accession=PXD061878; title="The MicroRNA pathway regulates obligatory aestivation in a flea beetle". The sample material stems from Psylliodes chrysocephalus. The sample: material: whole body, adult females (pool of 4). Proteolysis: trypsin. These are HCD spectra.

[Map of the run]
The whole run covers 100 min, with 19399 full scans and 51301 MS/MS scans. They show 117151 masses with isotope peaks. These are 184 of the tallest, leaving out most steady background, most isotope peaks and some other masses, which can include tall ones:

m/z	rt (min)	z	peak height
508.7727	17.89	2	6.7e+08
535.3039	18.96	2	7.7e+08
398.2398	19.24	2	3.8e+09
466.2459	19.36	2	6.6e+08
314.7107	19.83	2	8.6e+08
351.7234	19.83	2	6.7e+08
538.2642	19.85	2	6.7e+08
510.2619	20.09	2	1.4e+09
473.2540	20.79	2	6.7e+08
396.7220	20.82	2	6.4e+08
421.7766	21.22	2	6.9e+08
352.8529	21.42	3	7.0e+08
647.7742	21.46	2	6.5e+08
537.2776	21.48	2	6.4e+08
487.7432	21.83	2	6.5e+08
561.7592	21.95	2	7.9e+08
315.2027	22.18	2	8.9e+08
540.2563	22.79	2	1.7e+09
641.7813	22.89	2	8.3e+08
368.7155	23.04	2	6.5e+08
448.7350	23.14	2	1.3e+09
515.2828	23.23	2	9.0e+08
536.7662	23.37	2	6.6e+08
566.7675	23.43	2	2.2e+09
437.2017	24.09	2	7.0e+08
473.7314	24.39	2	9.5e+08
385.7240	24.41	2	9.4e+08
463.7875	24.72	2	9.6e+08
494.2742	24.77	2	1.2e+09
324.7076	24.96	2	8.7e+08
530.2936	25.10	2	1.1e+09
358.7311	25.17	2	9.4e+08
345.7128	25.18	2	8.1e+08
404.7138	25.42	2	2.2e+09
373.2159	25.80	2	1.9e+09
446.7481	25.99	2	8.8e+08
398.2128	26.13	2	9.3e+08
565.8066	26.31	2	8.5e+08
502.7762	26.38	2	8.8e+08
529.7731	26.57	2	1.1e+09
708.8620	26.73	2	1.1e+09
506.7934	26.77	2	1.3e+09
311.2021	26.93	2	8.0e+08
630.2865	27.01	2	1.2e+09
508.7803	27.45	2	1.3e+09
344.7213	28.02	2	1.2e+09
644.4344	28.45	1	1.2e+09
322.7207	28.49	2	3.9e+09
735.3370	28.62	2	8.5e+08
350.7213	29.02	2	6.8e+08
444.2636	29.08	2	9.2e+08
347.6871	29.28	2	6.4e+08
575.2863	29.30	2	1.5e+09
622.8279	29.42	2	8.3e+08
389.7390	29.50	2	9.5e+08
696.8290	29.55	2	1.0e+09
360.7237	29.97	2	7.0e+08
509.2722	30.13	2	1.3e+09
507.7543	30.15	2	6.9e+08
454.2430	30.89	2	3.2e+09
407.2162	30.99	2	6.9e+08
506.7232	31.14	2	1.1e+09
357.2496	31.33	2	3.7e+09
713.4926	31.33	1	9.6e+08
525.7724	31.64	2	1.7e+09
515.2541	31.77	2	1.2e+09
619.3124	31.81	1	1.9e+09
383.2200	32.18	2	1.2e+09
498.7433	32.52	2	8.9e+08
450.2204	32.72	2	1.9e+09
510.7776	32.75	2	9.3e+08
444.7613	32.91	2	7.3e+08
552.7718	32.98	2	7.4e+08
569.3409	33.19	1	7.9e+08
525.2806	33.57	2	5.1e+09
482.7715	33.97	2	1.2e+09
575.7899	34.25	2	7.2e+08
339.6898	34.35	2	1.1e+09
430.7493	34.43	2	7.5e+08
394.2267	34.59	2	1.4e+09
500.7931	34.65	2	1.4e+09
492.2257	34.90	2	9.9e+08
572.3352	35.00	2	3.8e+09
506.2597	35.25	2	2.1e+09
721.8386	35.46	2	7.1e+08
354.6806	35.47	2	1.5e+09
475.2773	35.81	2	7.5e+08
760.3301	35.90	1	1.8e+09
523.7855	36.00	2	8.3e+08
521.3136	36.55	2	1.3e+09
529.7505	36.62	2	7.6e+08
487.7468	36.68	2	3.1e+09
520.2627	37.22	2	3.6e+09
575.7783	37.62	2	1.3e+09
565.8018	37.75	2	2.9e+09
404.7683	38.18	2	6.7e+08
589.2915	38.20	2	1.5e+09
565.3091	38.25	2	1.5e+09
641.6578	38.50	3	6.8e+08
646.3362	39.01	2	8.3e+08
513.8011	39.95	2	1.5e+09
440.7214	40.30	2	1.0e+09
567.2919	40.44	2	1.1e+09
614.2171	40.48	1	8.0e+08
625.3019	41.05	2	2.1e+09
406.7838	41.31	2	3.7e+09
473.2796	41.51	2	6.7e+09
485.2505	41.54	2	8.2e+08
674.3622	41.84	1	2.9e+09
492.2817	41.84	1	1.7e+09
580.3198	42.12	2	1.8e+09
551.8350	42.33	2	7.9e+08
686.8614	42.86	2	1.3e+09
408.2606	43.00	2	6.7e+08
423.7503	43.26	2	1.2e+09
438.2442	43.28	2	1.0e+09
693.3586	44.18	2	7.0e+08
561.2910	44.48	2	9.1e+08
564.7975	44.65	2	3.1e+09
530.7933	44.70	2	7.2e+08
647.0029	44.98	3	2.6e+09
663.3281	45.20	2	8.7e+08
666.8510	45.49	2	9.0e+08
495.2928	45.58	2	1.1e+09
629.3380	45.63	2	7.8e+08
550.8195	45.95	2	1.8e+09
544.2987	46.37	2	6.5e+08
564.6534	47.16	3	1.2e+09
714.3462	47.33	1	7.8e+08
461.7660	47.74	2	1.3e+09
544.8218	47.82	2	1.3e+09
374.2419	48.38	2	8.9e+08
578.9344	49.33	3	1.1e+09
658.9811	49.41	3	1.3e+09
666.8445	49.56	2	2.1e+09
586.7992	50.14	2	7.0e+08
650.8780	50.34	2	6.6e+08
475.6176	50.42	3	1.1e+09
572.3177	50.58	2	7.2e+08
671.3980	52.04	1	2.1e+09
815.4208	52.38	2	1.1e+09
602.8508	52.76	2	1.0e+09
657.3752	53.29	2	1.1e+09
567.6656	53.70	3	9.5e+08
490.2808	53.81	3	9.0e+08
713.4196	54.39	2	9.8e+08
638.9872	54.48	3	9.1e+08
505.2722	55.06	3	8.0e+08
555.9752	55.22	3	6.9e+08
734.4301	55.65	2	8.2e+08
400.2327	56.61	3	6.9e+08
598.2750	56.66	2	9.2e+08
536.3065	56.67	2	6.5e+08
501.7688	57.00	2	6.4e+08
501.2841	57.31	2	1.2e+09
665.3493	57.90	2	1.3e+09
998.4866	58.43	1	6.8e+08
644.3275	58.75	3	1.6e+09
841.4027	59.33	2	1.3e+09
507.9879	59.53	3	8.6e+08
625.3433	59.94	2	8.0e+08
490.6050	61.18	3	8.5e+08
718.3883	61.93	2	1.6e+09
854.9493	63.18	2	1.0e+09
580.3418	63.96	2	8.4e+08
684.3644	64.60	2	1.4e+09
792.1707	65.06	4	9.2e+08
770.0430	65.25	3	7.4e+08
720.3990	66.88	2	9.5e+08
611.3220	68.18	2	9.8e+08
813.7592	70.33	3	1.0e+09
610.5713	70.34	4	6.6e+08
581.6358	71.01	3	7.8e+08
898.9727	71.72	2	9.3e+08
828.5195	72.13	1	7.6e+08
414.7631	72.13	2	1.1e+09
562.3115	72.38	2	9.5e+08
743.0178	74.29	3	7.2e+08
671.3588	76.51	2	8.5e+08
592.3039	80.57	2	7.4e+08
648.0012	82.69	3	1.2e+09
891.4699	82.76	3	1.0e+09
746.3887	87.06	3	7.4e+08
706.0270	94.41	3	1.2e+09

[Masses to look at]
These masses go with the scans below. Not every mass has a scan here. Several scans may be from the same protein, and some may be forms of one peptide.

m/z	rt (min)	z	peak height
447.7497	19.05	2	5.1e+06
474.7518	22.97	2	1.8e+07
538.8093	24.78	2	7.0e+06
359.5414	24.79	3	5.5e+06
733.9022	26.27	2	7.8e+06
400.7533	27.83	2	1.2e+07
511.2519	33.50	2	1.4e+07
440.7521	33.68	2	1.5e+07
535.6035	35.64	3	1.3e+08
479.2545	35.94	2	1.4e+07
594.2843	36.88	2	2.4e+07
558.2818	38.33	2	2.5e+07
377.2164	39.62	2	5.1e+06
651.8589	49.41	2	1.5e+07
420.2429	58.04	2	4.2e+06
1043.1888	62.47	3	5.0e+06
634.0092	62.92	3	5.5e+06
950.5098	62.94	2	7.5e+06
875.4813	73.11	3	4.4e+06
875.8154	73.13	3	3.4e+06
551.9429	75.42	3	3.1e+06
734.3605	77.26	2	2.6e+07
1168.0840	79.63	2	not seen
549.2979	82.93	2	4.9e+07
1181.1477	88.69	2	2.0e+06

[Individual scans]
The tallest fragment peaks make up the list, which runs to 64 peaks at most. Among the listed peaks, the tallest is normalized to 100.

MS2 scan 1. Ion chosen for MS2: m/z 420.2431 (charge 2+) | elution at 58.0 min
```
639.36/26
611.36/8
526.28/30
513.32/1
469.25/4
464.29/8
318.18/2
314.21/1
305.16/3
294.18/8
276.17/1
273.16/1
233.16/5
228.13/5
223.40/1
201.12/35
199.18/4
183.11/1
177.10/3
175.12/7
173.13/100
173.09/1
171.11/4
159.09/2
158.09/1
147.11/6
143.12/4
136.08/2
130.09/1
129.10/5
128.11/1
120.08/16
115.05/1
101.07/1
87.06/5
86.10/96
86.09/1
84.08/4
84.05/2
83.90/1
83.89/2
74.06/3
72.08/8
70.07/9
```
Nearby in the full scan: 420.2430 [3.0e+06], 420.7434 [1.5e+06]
Ions assigned: 175.12: y1, 469.25: y3, 526.28: y4, 639.36: y5, 201.12: b2, 314.21: b3, 158.09: y1-NH3, 305.16: y2-NH3, 183.11: b2-H2O, 173.13: a2, 143.12: int. LG-CO, 171.11: int. LG, 318.18: int. LGF, 86.10: imm L/I, 120.08: imm F
What it could be:
* SLLGFFR (prob. 0.50)
Source protein: Alpha-1,3/1,6-mannosyltransferase ALG2 (PSYICH_LOCUS6186, A0A9P0GDD8), if the peptide is right

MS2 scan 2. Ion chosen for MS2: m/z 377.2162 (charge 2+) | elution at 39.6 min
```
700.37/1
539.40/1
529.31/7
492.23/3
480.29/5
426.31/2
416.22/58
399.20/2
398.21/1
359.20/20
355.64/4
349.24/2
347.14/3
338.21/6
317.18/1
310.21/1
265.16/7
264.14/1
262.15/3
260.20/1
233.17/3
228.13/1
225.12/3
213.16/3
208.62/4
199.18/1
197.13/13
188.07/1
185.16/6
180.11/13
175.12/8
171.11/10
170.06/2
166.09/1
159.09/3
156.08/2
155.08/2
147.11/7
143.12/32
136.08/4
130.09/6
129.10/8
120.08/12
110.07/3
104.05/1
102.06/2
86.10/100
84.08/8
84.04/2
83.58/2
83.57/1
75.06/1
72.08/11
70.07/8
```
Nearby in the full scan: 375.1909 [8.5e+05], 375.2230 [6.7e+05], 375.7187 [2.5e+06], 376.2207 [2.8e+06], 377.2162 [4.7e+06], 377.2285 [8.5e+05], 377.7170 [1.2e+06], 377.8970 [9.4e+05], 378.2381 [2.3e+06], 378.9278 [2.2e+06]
Ions assigned: 175.12: y1, 262.15: y2, 359.20: y3, 416.22: y4, 208.62: y4++, 529.31: y5, 265.16: y5++, 225.12: b2, 338.21: b3, 398.21: y4-H2O, 399.20: y4-NH3, 84.04: a1, 197.13: a2, 310.21: a3, 143.12: int. LG-CO, 155.08: int. GP, 171.11: int. LG, 70.07: imm P, 86.10: imm L/I
What it could be:
* (-17.03)-QLLGPSR (prob. 0.99)
Source protein: Dynamin-like GTPase OPA1, mitochondrial (PSYICH_LOCUS5779, A0A9P0GBF7)

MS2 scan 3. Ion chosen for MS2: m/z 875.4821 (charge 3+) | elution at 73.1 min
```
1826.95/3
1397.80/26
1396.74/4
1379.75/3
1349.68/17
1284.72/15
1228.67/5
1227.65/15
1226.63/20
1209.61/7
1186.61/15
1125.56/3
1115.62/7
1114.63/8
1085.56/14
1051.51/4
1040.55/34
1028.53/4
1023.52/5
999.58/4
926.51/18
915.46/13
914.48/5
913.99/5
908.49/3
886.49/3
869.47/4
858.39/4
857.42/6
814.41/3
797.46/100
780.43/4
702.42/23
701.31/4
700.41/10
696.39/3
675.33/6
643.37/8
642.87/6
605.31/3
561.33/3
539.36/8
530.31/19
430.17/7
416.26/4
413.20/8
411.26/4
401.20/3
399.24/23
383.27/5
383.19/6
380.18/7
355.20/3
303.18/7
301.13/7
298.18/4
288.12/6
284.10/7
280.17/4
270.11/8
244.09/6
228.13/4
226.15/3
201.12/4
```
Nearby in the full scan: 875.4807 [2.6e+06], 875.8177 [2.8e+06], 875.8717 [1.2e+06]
Ions assigned: 303.18: y2, 416.26: y3, 530.31: y4, 700.41: y6, 797.46: y7, 399.24: y7++, 926.51: y8, 1040.55: y9, 1226.63: y10, 1396.74: y12, 869.47: y15++, 226.15: b2, 539.36: b5, 702.42: b6, 886.49: b8, 999.58: b9, 1114.63: b10, 1284.72: b12, 642.87: b12++, 1397.80: b13, 1826.95: b16, 913.99: b16++, 780.43: y7-NH3, 908.49: y8-H2O, 1023.52: y9-NH3, 1209.61: y10-NH3, 605.31: y10-NH3++, 201.12: int. TV, 228.13: int. IN, 244.09: int. NE, 280.17: int. PTV-H2O, 298.18: int. PTV, 301.13: int. WN, 411.26: int. PTVL, 413.20: int. PSID, 430.17: int. WNE, 643.37: b12++ isotope
What it could be:
* KPTVLYPSIDLGLWNEPGINIQR picked at isotope +1 (prob. 0.99)
Source protein: Alpha-1,3/1,6-mannosyltransferase ALG2 (PSYICH_LOCUS6186, A0A9P0GDD8)

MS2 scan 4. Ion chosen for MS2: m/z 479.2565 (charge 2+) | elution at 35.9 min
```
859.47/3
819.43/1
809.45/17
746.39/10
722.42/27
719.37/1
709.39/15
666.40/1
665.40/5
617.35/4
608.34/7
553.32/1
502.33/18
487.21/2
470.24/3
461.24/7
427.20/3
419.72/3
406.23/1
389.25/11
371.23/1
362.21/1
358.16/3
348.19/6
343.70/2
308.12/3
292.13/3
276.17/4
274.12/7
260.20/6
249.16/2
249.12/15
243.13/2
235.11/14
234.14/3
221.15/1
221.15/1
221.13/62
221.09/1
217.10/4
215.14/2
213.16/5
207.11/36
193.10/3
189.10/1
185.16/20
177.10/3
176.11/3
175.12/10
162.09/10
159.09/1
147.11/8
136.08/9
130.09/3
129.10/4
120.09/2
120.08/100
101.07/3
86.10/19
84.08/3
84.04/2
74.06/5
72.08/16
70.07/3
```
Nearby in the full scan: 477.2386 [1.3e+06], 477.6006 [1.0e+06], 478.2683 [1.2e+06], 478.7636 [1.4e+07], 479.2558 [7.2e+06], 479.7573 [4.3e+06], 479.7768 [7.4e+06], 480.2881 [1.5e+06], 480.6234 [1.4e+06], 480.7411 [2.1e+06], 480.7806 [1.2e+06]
Ions assigned: 147.11: y1, 234.14: y2, 348.19: y3, 608.34: y5, 709.39: y6, 249.12: b2, 129.10: y1-H2O, 130.09: y1-NH3, 419.72: y7-H2O++, 74.06: a1, 221.13: a2, 362.21: int. TFL, 84.08: imm K-NH3, 86.10: imm L/I, 120.08: imm F
What it could be:
* TFTFLNSK (prob. 0.98)
Source protein: Large ribosomal subunit protein eL24 (PSYICH_LOCUS2369, A0A9P0CLS3)
Apparently also in the isolation window: FSGYLLTR (2+), giving 175.12: y1, 235.11: b2, 276.17: y2, 292.13: b3, 389.25: y3, 502.33: y4, 665.40: y5, 722.42: y6, 809.45: y7

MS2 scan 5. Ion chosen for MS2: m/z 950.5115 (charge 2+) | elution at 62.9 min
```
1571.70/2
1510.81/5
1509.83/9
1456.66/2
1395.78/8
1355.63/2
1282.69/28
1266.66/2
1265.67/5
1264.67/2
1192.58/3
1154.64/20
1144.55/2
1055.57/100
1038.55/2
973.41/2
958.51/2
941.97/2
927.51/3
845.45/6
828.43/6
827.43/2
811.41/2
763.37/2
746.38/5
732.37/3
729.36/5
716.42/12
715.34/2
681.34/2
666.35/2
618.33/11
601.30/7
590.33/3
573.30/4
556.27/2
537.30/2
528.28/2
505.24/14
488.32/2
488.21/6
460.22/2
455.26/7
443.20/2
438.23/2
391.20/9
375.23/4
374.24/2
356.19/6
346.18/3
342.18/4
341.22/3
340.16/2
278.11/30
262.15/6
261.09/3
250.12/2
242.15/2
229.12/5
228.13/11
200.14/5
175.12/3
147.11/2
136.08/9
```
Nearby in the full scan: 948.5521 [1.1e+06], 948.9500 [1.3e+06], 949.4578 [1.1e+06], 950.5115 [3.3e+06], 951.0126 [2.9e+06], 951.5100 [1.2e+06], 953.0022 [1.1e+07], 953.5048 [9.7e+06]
Ions assigned: 175.12: y1, 262.15: y2, 375.23: y3, 488.32: y4, 716.42: y6, 958.51: y8, 1055.57: y9, 528.28: y9++, 1154.64: y10, 1282.69: y11, 1395.78: y12, 1509.83: y13, 278.11: b2, 391.20: b3, 505.24: b4, 618.33: b5, 746.38: b6, 845.45: b7, 1265.67: y11-NH3, 261.09: b2-NH3, 488.21: b4-NH3, 601.30: b5-NH3, 729.36: b6-NH3, 828.43: b7-NH3, 250.12: a2, 590.33: a5, 200.14: int. NI-CO, 228.13: int. NI, 242.15: int. IQ, 340.16: int. PNQ, 341.22: int. INI, 342.18: int. NIN, 356.19: int. NIQ, 455.26: int. NINI, 681.34: int. PNQPML, 136.08: imm Y
What it could be:
* YNINIQVPNQPMLISR (prob. 0.98)
Source protein: Piwi (PSYICH_LOCUS14431, A0A9P0D8T4)

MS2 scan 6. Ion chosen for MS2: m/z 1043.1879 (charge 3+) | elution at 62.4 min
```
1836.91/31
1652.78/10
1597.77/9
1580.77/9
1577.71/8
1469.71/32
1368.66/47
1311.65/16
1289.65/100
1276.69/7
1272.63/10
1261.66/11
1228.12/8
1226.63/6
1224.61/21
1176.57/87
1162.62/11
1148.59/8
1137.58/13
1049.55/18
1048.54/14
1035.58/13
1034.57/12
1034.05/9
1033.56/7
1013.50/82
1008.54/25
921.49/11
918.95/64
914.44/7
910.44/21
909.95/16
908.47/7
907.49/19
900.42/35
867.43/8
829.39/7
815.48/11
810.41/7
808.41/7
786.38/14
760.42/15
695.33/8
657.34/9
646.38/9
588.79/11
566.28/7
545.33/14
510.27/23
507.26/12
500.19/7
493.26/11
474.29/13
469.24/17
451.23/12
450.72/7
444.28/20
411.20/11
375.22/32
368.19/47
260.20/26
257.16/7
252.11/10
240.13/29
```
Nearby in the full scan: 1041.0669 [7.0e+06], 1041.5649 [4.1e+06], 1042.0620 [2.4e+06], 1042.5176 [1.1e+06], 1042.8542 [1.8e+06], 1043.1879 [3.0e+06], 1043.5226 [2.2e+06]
Ions assigned: 260.20: y2, 375.22: y3, 474.29: y4, 545.33: y5, 646.38: y6, 760.42: y7, 907.49: y8, 1008.54: y9, 1137.58: y10, 1224.61: y11, 1311.65: y12, 1368.66: y13, 1469.71: y14, 1597.77: y15, 1836.91: y18, 918.95: y18++, 411.20: b4, 510.27: b5, 657.34: b6, 786.38: b7, 900.42: b8, 450.72: b8++, 1013.50: b9, 507.26: b9++, 1176.57: b10, 588.79: b10++, 1289.65: b11, 909.95: y18-H2O++, 910.44: y18-NH3++, 1272.63: b11-NH3, 1261.66: a11, 240.13: int. PAA, 368.19: int. PAAQ, 469.24: int. PAAQT
What it could be:
* VSSHVFENIYIPAAQTGSSETFNTAVDIK picked at isotope +2 (prob. 0.99)
Source protein: Dynamin-like GTPase OPA1, mitochondrial (PSYICH_LOCUS5779, A0A9P0GBF7)

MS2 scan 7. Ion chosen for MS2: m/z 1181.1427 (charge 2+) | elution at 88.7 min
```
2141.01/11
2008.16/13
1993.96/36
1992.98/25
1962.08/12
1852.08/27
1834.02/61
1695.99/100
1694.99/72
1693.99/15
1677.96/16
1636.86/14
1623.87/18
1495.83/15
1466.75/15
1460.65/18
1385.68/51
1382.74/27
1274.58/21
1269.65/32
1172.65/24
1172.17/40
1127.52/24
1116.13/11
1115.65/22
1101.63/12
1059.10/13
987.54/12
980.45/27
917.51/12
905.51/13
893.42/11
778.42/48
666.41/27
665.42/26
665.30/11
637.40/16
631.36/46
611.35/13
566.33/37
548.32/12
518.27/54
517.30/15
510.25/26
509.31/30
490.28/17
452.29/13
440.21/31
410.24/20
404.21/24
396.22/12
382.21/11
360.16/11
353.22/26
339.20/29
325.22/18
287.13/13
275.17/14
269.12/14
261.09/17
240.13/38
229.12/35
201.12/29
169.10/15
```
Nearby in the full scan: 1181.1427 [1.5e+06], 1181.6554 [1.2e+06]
Ions assigned: 275.17: y3, 404.21: y4, 517.30: y5, 905.51: y8, 1269.65: y11, 1382.74: y12, 1495.83: y13, 1623.87: y14, 1834.02: y16, 917.51: y16++, 1962.08: y18, 287.13: b3, 269.12: b3-H2O, 382.21: b4-H2O, 440.21: b5-NH3, 339.20: int. PIQ, 410.24: int. APIQ, 452.29: int. PIQL
What it could be:
* QGTIGAPIQLLSNYFQLIEAGK (prob. 0.99)
Source protein: Piwi (PSYICH_LOCUS14431, A0A9P0D8T4)

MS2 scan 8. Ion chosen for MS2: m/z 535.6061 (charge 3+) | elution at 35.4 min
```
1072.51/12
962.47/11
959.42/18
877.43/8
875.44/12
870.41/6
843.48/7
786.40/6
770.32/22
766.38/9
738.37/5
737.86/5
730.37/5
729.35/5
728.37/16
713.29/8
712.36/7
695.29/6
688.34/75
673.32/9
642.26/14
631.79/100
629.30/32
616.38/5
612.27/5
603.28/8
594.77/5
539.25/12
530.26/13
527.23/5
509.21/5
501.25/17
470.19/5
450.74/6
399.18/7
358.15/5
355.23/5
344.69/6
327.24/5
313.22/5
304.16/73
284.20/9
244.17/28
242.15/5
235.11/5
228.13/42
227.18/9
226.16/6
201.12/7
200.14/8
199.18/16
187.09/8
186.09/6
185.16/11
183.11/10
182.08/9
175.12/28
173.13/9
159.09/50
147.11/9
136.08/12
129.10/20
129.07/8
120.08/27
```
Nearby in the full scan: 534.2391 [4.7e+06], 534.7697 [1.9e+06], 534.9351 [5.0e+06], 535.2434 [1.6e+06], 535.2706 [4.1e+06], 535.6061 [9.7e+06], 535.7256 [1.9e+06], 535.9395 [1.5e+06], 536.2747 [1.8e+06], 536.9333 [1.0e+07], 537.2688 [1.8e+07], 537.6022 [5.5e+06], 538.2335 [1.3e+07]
Ions assigned: 175.12: y1, 501.25: y3, 629.30: y4, 728.37: y5, 875.44: y6, 962.47: y7, 530.26: b5, 730.37: b7, 877.43: b8, 612.27: y4-NH3, 712.36: b7-H2O, 120.08: imm F, 136.08: imm Y
What it could be:
* KDGTQISFVQYYR (prob. 0.99)
Source protein: Piwi (PSYICH_LOCUS14431, A0A9P0D8T4)

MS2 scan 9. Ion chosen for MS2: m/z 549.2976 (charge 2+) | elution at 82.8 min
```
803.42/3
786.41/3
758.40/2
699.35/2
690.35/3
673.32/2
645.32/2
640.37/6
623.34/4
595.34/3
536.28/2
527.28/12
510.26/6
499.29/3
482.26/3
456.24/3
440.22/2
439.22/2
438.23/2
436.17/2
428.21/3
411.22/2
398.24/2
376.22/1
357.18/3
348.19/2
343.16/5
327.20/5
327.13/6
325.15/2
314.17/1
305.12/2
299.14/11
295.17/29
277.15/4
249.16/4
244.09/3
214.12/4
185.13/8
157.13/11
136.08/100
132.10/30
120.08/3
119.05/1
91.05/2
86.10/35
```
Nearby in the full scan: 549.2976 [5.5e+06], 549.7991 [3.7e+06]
Ions assigned: 132.10: y1, 295.17: y2, 185.13: b2, 314.17: b3, 527.28: b5, 640.37: b6, 803.42: b7, 277.15: y2-H2O, 440.22: y3-H2O, 510.26: b5-NH3, 623.34: b6-NH3, 157.13: a2, 499.29: a5, 214.12: int. NV, 244.09: int. EN, 299.14: int. YY-CO, 325.15: int. ENV-H2O, 327.13: int. YY, 327.20: int. NVL, 343.16: int. ENV, 357.18: int. LEN, 376.22: int. VLY, 456.24: int. LENV, 86.10: imm L/I, 136.08: imm Y
What it could be:
* ALENVLYYL (prob. 0.99)
Source protein: Piwi (PSYICH_LOCUS14431, A0A9P0D8T4)

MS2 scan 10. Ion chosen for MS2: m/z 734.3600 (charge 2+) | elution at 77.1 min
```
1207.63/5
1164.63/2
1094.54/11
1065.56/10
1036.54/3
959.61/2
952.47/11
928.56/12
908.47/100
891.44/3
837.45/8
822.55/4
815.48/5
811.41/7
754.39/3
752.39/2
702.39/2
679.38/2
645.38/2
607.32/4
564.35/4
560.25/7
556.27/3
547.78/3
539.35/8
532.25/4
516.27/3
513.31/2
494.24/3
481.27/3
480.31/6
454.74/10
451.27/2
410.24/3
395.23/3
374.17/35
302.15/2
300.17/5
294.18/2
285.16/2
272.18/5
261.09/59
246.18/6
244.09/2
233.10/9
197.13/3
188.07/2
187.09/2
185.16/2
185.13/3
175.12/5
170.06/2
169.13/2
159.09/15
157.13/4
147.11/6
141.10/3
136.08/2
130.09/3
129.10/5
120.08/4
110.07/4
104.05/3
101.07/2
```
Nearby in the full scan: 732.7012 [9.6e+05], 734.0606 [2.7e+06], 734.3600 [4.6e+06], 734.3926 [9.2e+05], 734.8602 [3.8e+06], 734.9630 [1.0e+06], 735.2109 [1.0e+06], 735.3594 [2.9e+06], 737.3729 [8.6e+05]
Ions assigned: 175.12: y1, 494.24: y4, 607.32: y5, 754.39: y6, 811.41: y7, 908.47: y8, 454.74: y8++, 1094.54: y9, 547.78: y9++, 1207.63: y10, 261.09: b2, 374.17: b3, 560.25: b4, 891.44: y8-NH3, 233.10: a2, 532.25: a4, 272.18: int. LW-CO, 300.17: int. LW, 302.15: int. PGF, 104.05: imm M, 120.08: imm F, 159.09: imm W
What it could be:
* MELWPGFLTSMR (prob. 0.99)
Source protein: Piwi (PSYICH_LOCUS14431, A0A9P0D8T4)

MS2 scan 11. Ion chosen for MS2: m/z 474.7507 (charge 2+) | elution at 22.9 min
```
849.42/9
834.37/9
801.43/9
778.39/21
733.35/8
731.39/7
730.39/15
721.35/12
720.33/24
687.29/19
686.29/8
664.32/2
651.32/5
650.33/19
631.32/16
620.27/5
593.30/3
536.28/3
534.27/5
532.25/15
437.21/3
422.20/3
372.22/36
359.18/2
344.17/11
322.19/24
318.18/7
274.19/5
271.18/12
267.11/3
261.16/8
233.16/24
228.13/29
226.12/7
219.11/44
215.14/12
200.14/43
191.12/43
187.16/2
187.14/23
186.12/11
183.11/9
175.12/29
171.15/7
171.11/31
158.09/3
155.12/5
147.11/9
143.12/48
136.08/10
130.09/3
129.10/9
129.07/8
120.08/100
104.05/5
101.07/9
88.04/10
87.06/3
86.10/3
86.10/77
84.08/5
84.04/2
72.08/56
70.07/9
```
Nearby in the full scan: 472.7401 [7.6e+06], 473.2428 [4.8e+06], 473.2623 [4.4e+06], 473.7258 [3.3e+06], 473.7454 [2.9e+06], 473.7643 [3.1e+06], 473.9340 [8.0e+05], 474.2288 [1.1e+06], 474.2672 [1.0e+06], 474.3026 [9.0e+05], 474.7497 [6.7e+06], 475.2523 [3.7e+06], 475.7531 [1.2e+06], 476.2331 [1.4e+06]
Ions assigned: 147.11: y1, 372.22: y3, 532.25: y4, 631.32: y5, 730.39: y6, 801.43: y7, 219.11: b2, 318.18: b3, 129.10: y1-H2O, 130.09: y1-NH3, 191.12: a2, 359.18: int. VVC(+57.02), 70.07: imm P, 72.08: imm V, 84.04: imm Q-NH3, 84.08: imm K-NH3, 101.07: imm Q, 120.08: imm F
What it could be:
* FAVVC(+57.02)PQK (prob. 0.99)
Source protein: Piwi (PSYICH_LOCUS14431, A0A9P0D8T4)

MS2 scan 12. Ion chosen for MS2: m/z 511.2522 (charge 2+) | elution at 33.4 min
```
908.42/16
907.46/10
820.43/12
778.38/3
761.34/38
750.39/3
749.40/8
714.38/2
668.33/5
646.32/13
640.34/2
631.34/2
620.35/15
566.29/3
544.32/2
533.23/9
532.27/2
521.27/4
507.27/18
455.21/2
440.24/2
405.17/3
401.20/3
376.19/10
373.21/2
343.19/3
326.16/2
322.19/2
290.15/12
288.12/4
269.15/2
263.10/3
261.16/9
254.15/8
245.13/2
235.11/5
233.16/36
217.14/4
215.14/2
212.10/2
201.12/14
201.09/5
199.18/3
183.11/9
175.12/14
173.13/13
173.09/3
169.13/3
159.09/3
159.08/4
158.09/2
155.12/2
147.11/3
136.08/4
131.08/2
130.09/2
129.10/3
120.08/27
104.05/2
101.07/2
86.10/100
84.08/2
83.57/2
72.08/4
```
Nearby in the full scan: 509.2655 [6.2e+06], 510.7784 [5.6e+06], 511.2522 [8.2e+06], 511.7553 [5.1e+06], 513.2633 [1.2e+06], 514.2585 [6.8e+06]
Ions assigned: 175.12: y1, 290.15: y2, 405.17: y3, 533.23: y4, 646.32: y5, 761.34: y6, 908.42: y7, 261.16: b2, 376.19: b3, 158.09: y1-NH3, 233.16: a2, 235.11: int. FD-CO, 263.10: int. FD, 86.10: imm L/I, 101.07: imm Q, 120.08: imm F
What it could be:
* IFDIQDDR (prob. 0.99)
Source protein: Piwi (PSYICH_LOCUS14431, A0A9P0D8T4)
Apparently also in the isolation window: LSAELGQFR (2+), giving 201.12: b2, 322.19: y2, 401.20: b4, 507.27: y4, 620.35: y5, 749.40: y6, 820.43: y7, 907.46: y8

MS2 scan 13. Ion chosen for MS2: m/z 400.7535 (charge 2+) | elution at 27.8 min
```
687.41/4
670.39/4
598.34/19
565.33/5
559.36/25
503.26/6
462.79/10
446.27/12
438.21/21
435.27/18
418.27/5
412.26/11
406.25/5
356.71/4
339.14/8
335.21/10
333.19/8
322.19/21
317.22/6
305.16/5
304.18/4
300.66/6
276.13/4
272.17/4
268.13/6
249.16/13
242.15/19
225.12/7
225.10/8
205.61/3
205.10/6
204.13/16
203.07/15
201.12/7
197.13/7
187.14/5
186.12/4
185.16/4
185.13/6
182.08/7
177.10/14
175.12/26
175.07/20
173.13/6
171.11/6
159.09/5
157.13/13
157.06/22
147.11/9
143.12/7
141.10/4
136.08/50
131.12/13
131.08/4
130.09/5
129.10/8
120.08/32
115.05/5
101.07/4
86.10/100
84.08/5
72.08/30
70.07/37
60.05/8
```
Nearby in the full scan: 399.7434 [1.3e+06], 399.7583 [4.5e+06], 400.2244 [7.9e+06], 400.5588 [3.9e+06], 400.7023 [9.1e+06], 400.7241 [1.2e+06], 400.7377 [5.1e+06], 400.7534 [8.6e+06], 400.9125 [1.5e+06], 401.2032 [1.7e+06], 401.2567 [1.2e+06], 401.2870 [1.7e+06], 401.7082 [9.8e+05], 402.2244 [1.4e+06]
Ions assigned: 175.12: y1, 333.19: y3, 446.27: y4, 559.36: y5, 687.41: y6, 242.15: b2, 670.39: y6-NH3, 335.21: y6-H2O++, 225.12: b2-NH3, 86.10: imm L/I, 101.07: imm Q
What it could be:
* IQLLTGR (prob. 0.85)
Source protein: Dynamin-like GTPase OPA1, mitochondrial (PSYICH_LOCUS5779, A0A9P0GBF7)

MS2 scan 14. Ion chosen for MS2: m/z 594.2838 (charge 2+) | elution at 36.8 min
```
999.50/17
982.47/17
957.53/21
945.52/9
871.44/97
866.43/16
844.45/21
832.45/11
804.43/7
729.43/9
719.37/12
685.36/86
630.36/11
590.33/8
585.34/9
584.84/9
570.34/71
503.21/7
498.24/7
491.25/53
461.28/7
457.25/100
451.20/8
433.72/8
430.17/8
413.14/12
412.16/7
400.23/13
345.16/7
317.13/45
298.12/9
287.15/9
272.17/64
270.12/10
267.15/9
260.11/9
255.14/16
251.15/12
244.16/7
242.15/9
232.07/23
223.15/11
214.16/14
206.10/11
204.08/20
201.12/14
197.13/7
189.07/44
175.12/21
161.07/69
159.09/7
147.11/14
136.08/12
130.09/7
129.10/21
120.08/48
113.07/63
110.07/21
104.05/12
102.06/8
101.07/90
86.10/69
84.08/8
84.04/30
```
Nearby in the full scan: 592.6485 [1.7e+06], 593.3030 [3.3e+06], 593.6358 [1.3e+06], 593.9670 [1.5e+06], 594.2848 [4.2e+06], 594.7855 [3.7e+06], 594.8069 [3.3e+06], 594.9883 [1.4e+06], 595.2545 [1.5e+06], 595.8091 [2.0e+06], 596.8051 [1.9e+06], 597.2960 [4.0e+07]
Ions assigned: 175.12: y1, 272.17: y2, 400.23: y3, 457.25: y4, 570.34: y5, 685.36: y6, 871.44: y7, 999.50: y8, 189.07: b2, 317.13: b3, 255.14: y2-NH3, 982.47: y8-NH3, 491.25: y8-H2O++, 161.07: a2, 260.11: int. MQ, 84.04: imm Q-NH3, 86.10: imm L/I, 101.07: imm Q, 104.05: imm M, 159.09: imm W
What it could be:
* GMQWDIGQPR (prob. 0.99)
Source protein: Piwi (PSYICH_LOCUS14431, A0A9P0D8T4)
Apparently also in the isolation window: NPTAHLGLIFEEASKR (3+), giving 461.28: y4, 590.33: y5, 719.37: y6, 866.43: y7

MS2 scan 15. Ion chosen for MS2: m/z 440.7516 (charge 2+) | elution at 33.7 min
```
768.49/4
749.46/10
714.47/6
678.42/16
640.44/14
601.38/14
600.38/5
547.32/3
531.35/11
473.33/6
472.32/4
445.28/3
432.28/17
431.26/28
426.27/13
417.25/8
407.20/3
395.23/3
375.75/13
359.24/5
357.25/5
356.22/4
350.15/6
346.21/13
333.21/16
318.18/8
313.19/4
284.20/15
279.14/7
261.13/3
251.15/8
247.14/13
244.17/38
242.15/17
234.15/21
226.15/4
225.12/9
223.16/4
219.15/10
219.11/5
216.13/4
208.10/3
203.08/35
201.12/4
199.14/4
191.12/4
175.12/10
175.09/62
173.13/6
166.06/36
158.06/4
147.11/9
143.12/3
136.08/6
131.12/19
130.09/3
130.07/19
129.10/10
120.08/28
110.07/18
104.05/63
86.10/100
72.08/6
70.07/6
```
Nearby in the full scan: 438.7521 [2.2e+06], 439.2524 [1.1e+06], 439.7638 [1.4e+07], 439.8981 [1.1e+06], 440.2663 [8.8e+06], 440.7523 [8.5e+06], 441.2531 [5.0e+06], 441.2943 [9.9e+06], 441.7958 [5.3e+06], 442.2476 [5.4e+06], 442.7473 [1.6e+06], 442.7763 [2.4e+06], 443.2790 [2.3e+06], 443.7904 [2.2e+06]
Ions assigned: 147.11: y1, 234.15: y2, 333.21: y3, 432.28: y4, 531.35: y5, 678.42: y6, 749.46: y7, 203.08: b2, 350.15: b3, 129.10: y1-H2O, 130.09: y1-NH3, 216.13: y2-H2O, 175.09: a2, 318.18: int. AFV, 346.21: int. FVV, 417.25: int. AFVV, 445.28: int. FVVV, 72.08: imm V, 104.05: imm M, 120.08: imm F
What it could be:
* MAFVVVSK (prob. 0.99)
Source protein: Piwi (PSYICH_LOCUS14431, A0A9P0D8T4)

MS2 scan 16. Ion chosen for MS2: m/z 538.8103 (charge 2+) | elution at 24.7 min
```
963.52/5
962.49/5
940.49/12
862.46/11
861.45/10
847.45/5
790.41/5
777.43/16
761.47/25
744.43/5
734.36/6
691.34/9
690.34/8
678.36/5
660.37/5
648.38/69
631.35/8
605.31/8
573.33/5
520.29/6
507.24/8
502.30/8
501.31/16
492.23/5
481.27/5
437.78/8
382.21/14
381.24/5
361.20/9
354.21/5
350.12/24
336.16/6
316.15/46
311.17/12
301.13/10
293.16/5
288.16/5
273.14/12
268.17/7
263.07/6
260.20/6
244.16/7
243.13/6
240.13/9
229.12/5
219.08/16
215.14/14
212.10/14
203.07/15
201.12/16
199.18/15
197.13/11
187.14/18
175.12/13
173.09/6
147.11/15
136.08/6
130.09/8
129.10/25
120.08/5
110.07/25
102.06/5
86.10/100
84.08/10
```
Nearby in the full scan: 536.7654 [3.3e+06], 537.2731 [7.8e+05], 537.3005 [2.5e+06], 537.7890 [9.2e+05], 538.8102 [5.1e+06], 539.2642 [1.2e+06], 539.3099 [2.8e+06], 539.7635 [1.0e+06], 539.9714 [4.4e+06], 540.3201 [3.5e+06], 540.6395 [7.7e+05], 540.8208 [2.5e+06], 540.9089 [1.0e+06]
Ions assigned: 147.11: y1, 244.16: y2, 501.31: y4, 648.38: y5, 761.47: y6, 381.24: y6++, 437.78: y7++, 203.07: b2, 316.15: b3, 129.10: y1-H2O, 130.09: y1-NH3, 288.16: a3, 201.12: int. DL-CO, 229.12: int. DL, 84.08: imm K-NH3, 86.10: imm L/I, 120.08: imm F
What it could be:
* SDLIFTRPK (prob. 0.99)
Source protein: Piwi (PSYICH_LOCUS14431, A0A9P0D8T4)

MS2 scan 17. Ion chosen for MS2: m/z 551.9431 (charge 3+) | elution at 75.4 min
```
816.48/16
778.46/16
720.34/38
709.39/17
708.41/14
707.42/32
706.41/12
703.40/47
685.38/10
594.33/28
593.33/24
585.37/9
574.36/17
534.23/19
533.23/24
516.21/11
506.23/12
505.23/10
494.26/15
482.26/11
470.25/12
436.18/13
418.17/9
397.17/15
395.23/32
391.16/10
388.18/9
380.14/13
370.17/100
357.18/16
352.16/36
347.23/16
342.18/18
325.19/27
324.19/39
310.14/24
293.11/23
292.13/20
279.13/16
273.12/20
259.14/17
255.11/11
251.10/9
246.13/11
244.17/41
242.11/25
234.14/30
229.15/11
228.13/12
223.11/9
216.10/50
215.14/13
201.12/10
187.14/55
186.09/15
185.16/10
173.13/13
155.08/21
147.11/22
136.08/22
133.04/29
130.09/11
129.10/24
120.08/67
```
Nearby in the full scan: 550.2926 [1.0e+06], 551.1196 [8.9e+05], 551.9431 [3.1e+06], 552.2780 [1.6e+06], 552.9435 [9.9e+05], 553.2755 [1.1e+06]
Ions assigned: 147.11: y1, 234.14: y2, 347.23: y3, 574.36: y5, 703.40: y6, 816.48: y7, 186.09: b2, 273.12: b3, 436.18: b4, 129.10: y1-H2O, 130.09: y1-NH3, 255.11: b3-H2O, 418.17: b4-H2O, 133.04: imm C(cam), 136.08: imm Y
What it could be:
* ANSYLEC(+57.02)IENLISK (prob. 0.99)
Source protein: Piwi (PSYICH_LOCUS14431, A0A9P0D8T4)

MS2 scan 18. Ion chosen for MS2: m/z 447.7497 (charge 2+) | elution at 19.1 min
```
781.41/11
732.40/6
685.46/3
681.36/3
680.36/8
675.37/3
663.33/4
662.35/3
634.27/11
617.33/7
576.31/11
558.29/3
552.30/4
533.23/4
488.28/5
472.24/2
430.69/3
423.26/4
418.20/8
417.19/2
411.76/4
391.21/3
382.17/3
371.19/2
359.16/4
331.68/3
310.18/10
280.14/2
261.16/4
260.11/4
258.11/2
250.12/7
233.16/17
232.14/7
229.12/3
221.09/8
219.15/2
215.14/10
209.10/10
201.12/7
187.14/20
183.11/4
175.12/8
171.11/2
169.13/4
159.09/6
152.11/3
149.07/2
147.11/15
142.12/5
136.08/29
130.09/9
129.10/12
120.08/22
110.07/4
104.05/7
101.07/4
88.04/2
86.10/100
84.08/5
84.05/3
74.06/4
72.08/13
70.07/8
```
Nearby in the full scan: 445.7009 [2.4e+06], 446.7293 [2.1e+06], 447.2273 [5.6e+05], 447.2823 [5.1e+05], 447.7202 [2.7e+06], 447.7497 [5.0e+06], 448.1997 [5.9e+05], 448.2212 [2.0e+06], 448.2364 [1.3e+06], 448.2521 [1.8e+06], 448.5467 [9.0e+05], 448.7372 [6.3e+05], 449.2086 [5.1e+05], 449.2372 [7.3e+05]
Ions assigned: 147.11: y1, 310.18: y2, 423.26: y3, 552.30: y4, 680.36: y5, 781.41: y6, 391.21: y6++, 215.14: b2, 472.24: b4, 129.10: y1-H2O, 130.09: y1-NH3, 662.35: y5-H2O, 663.33: y5-NH3, 331.68: y5-H2O++, 187.14: a2, 258.11: int. QE, 359.16: int. TQE, 371.19: int. QEI, 74.06: imm T, 84.05: imm E-H2O, 84.08: imm K-NH3, 86.10: imm L/I, 101.07: imm Q, 136.08: imm Y
What it could be:
* LTQEIYK (prob. 0.99)
Source protein: Piwi (PSYICH_LOCUS14431, A0A9P0D8T4)

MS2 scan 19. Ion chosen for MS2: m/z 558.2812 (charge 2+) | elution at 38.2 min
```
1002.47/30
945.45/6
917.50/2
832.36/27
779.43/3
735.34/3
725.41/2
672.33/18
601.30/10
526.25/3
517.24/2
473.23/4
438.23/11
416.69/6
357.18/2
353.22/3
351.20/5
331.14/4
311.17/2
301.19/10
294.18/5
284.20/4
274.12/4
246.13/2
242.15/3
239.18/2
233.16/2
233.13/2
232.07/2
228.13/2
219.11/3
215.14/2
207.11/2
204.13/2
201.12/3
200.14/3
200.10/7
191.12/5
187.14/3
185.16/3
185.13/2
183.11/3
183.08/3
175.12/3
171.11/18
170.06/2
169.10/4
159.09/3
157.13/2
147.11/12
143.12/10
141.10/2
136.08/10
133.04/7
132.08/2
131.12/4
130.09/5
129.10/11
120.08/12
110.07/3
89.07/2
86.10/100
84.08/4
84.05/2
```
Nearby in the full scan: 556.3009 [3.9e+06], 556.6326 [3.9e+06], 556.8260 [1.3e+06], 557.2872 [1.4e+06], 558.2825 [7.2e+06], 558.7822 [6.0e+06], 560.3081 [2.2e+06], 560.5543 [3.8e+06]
Ions assigned: 147.11: y1, 294.18: y2, 351.20: y3, 438.23: y4, 601.30: y5, 672.33: y6, 832.36: y7, 416.69: y7++, 945.45: y8, 473.23: y8++, 1002.47: y9, 171.11: b2, 284.20: b3, 129.10: y1-H2O, 130.09: y1-NH3, 143.12: a2, 232.07: int. C(+57.02)A, 246.13: int. LC(+57.02)-CO, 274.12: int. LC(+57.02), 331.14: int. GLC(+57.02), 84.08: imm K-NH3, 86.10: imm L/I, 120.08: imm F, 133.04: imm C(cam), 136.08: imm Y
What it could be:
* IGLC(+57.02)AYSGFK (prob. 0.99)
Source protein: Large ribosomal subunit protein eL24 (PSYICH_LOCUS2369, A0A9P0CLS3)

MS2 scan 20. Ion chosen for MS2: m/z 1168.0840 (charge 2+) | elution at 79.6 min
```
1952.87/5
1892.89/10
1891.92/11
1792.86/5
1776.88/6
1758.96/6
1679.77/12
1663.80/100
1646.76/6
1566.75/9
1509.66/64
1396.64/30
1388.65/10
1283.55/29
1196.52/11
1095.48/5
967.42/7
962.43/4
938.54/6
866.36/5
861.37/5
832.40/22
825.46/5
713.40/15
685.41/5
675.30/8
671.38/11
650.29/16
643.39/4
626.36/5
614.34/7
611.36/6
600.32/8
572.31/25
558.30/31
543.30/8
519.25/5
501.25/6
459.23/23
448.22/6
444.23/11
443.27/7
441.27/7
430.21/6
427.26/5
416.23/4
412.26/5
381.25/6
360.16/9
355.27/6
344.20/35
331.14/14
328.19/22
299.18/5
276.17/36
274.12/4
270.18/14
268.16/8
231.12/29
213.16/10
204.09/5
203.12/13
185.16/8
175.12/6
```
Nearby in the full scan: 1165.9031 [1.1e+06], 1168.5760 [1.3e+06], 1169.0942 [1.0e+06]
Ions assigned: 175.12: y1, 276.17: y2, 448.22: y4, 519.25: y5, 650.29: y6, 866.36: y8, 967.42: y9, 1095.48: y10, 1196.52: y11, 1283.55: y12, 1396.64: y13, 1566.75: y15, 1663.80: y16, 832.40: y16++, 1776.88: y17, 1891.92: y18, 231.12: b2, 344.20: b3, 443.27: b4, 558.30: b5, 671.38: b6, 825.46: b8, 938.54: b9, 1646.76: y16-NH3, 203.12: a2, 643.39: a6, 185.16: int. VL-CO, 213.16: int. VL, 268.16: int. LPG, 328.19: int. LVD, 381.25: int. LPGI, 427.26: int. VLVD, 441.27: int. LVDL
What it could be:
* MVLVDLPGIISTQTTDMAGDTR picked at isotope +1 (prob. 0.99)
Source protein: Dynamin-like GTPase OPA1, mitochondrial (PSYICH_LOCUS5779, A0A9P0GBF7)

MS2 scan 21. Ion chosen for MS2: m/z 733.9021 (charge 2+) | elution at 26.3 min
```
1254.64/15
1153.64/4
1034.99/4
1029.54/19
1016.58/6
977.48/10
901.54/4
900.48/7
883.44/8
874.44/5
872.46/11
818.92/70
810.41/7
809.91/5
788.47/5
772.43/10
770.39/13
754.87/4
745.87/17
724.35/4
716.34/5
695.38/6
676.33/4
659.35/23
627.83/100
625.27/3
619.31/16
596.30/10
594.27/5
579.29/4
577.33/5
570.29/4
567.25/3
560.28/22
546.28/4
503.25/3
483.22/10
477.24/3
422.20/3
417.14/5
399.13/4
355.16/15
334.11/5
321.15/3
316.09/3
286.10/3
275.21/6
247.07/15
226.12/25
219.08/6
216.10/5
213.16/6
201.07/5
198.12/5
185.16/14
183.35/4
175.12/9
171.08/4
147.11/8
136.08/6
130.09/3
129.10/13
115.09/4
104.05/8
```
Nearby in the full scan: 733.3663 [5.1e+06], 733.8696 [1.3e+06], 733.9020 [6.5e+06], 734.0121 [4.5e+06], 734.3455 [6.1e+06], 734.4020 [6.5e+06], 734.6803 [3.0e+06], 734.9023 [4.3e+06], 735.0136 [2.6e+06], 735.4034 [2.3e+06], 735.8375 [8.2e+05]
Ions assigned: 147.11: y1, 503.25: y5, 560.28: y6, 659.35: y7, 772.43: y8, 900.48: y9, 1029.54: y10, 1254.64: y12, 627.83: y12++, 213.16: b2, 695.38: b6, 129.10: y1-H2O, 130.09: y1-NH3, 570.29: y11-H2O++, 619.31: y12-NH3++, 185.16: a2, 355.16: int. PQE, 483.22: int. PQEQ, 596.30: int. PQEQI
What it could be:
* VLPQEQIVGGNNAK (prob. 0.99)
Source protein: Piwi (PSYICH_LOCUS14431, A0A9P0D8T4)

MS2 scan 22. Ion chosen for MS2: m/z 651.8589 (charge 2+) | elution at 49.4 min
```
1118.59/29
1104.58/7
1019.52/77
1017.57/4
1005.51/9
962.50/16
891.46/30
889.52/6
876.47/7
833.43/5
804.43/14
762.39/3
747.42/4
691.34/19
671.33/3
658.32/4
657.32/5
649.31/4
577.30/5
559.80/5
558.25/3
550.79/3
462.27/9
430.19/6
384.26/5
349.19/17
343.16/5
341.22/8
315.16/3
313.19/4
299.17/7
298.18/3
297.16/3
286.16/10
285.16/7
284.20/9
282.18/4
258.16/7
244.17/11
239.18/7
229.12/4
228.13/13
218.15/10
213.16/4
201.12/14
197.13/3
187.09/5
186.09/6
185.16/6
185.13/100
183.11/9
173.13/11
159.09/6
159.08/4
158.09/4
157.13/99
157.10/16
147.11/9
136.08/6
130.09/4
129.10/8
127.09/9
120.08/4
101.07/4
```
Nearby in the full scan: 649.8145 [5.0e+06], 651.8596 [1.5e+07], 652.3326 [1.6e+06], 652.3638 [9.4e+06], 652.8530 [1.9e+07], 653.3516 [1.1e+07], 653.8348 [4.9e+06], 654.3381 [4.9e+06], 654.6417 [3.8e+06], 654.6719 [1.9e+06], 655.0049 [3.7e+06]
Ions assigned: 147.11: y1, 218.15: y2, 349.19: y3, 462.27: y4, 577.30: y5, 691.34: y6, 804.43: y7, 891.46: y8, 962.50: y9, 1019.52: y10, 1118.59: y11, 559.80: y11++, 185.13: b2, 284.20: b3, 341.22: b4, 129.10: y1-H2O, 130.09: y1-NH3, 201.12: y2-NH3, 550.79: y11-H2O++, 157.13: a2, 157.10: int. VG, 159.08: int. AS, 185.16: int. IV-CO, 213.16: int. IV, 228.13: int. LN, 229.12: int. DI, 297.16: int. SLN-H2O, 315.16: int. SLN, 343.16: int. LND, 430.19: int. SLND
What it could be:
* AIVGASLNDIMAK (prob. 0.99)
Source protein: Large ribosomal subunit protein eL24 (PSYICH_LOCUS2369, A0A9P0CLS3)
Apparently also in the isolation window: VTVEEDGTITIK (2+), giving 747.42: y7, 876.47: y8, 1005.51: y9, 1104.58: y10

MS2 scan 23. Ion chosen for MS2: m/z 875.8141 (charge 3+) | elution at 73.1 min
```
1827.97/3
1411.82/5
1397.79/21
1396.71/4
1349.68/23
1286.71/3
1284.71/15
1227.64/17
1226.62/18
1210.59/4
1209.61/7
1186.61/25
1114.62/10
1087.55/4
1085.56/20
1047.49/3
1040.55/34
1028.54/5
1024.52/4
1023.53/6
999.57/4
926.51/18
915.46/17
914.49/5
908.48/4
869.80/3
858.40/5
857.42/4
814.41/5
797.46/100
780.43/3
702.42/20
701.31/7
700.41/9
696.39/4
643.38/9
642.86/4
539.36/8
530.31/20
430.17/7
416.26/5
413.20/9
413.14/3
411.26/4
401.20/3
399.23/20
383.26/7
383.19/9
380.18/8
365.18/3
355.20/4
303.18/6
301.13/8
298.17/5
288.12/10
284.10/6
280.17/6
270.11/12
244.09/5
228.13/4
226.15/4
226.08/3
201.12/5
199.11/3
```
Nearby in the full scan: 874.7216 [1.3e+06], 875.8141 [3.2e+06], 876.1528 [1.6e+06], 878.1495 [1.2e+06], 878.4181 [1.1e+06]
Ions assigned: 303.18: y2, 416.26: y3, 530.31: y4, 643.38: y5, 700.41: y6, 797.46: y7, 399.23: y7++, 926.51: y8, 1040.55: y9, 1226.62: y10, 1396.71: y12, 226.15: b2, 539.36: b5, 702.42: b6, 999.57: b9, 1114.62: b10, 1284.71: b12, 642.86: b12++, 1397.79: b13, 780.43: y7-NH3, 908.48: y8-H2O, 1023.53: y9-NH3, 1209.61: y10-NH3, 199.11: int. PT, 201.12: int. TV, 226.08: int. NE-H2O, 228.13: int. IN, 244.09: int. NE, 280.17: int. PTV-H2O, 298.17: int. PTV, 301.13: int. WN, 411.26: int. PTVL, 413.20: int. PSID, 430.17: int. WNE
What it could be:
* KPTVLYPSIDLGLWNEPGINIQR picked at isotope +2 (prob. 0.99)
Source protein: Alpha-1,3/1,6-mannosyltransferase ALG2 (PSYICH_LOCUS6186, A0A9P0GDD8)

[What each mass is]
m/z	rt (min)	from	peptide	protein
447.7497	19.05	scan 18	LTQEIYK	Piwi (A0A9P0D8T4)
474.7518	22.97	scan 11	FAVVC(+57.02)PQK	Piwi (A0A9P0D8T4)
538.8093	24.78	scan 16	SDLIFTRPK	Piwi (A0A9P0D8T4)
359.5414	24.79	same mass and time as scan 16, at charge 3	SDLIFTRPK	Piwi (A0A9P0D8T4)
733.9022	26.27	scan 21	VLPQEQIVGGNNAK	Piwi (A0A9P0D8T4)
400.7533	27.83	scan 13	IQLLTGR	Dynamin-like GTPase OPA1, mitochondrial (A0A9P0GBF7)
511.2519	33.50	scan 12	IFDIQDDR	Piwi (A0A9P0D8T4)
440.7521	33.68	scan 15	MAFVVVSK	Piwi (A0A9P0D8T4)
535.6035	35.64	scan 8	KDGTQISFVQYYR	Piwi (A0A9P0D8T4)
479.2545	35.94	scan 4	TFTFLNSK	Large ribosomal subunit protein eL24 (A0A9P0CLS3)
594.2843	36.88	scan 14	GMQWDIGQPR	Piwi (A0A9P0D8T4)
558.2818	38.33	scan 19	IGLC(+57.02)AYSGFK	Large ribosomal subunit protein eL24 (A0A9P0CLS3)
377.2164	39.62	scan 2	(-17.03)-QLLGPSR	Dynamin-like GTPase OPA1, mitochondrial (A0A9P0GBF7)
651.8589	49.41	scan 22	AIVGASLNDIMAK	Large ribosomal subunit protein eL24 (A0A9P0CLS3)
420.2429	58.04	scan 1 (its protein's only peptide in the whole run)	SLLGFFR (uncertain)	Alpha-1,3/1,6-mannosyltransferase ALG2 (A0A9P0GDD8), if the peptide is right (rests on one peptide)
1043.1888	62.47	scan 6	VSSHVFENIYIPAAQTGSSETFNTAVDIK picked at isotope +2	Dynamin-like GTPase OPA1, mitochondrial (A0A9P0GBF7)
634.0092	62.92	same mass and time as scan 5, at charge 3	YNINIQVPNQPMLISR	Piwi (A0A9P0D8T4)
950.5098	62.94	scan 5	YNINIQVPNQPMLISR	Piwi (A0A9P0D8T4)
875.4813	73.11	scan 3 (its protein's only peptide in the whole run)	KPTVLYPSIDLGLWNEPGINIQR picked at isotope +1	Alpha-1,3/1,6-mannosyltransferase ALG2 (A0A9P0GDD8) (rests on one peptide)
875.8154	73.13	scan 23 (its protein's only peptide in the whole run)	KPTVLYPSIDLGLWNEPGINIQR picked at isotope +2	Alpha-1,3/1,6-mannosyltransferase ALG2 (A0A9P0GDD8) (rests on one peptide)
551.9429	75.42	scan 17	ANSYLEC(+57.02)IENLISK	Piwi (A0A9P0D8T4)
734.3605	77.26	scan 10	MELWPGFLTSMR	Piwi (A0A9P0D8T4)
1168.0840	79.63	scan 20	MVLVDLPGIISTQTTDMAGDTR picked at isotope +1	Dynamin-like GTPase OPA1, mitochondrial (A0A9P0GBF7)
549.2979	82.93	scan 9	ALENVLYYL	Piwi (A0A9P0D8T4)
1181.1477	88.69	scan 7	QGTIGAPIQLLSNYFQLIEAGK	Piwi (A0A9P0D8T4)

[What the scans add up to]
- Scans 2, 6, 13 and 20: 4 peptides of Dynamin-like GTPase OPA1, mitochondrial (PSYICH_LOCUS5779, A0A9P0GBF7). These scans cover residues 405-426, 639-667, 777-783 and 935-941 of its 970 residues.
- Scans 4, 19 and 22: 3 peptides of Large ribosomal subunit protein eL24 (PSYICH_LOCUS2369, A0A9P0CLS3). These scans cover residues 3-12, 28-35 and 81-93 of its 154 residues.
- Scans 5, 7, 8, 9, 10, 11, 12, 14, 15, 16, 17, 18 and 21: 13 peptides of Piwi (PSYICH_LOCUS14431, A0A9P0D8T4). These scans cover residues 134-142, 148-169, 289-300, 374-386, 389-404, 494-507, 534-541, 559-590, 763-769, 775-782 and 889-897 of its 897 residues.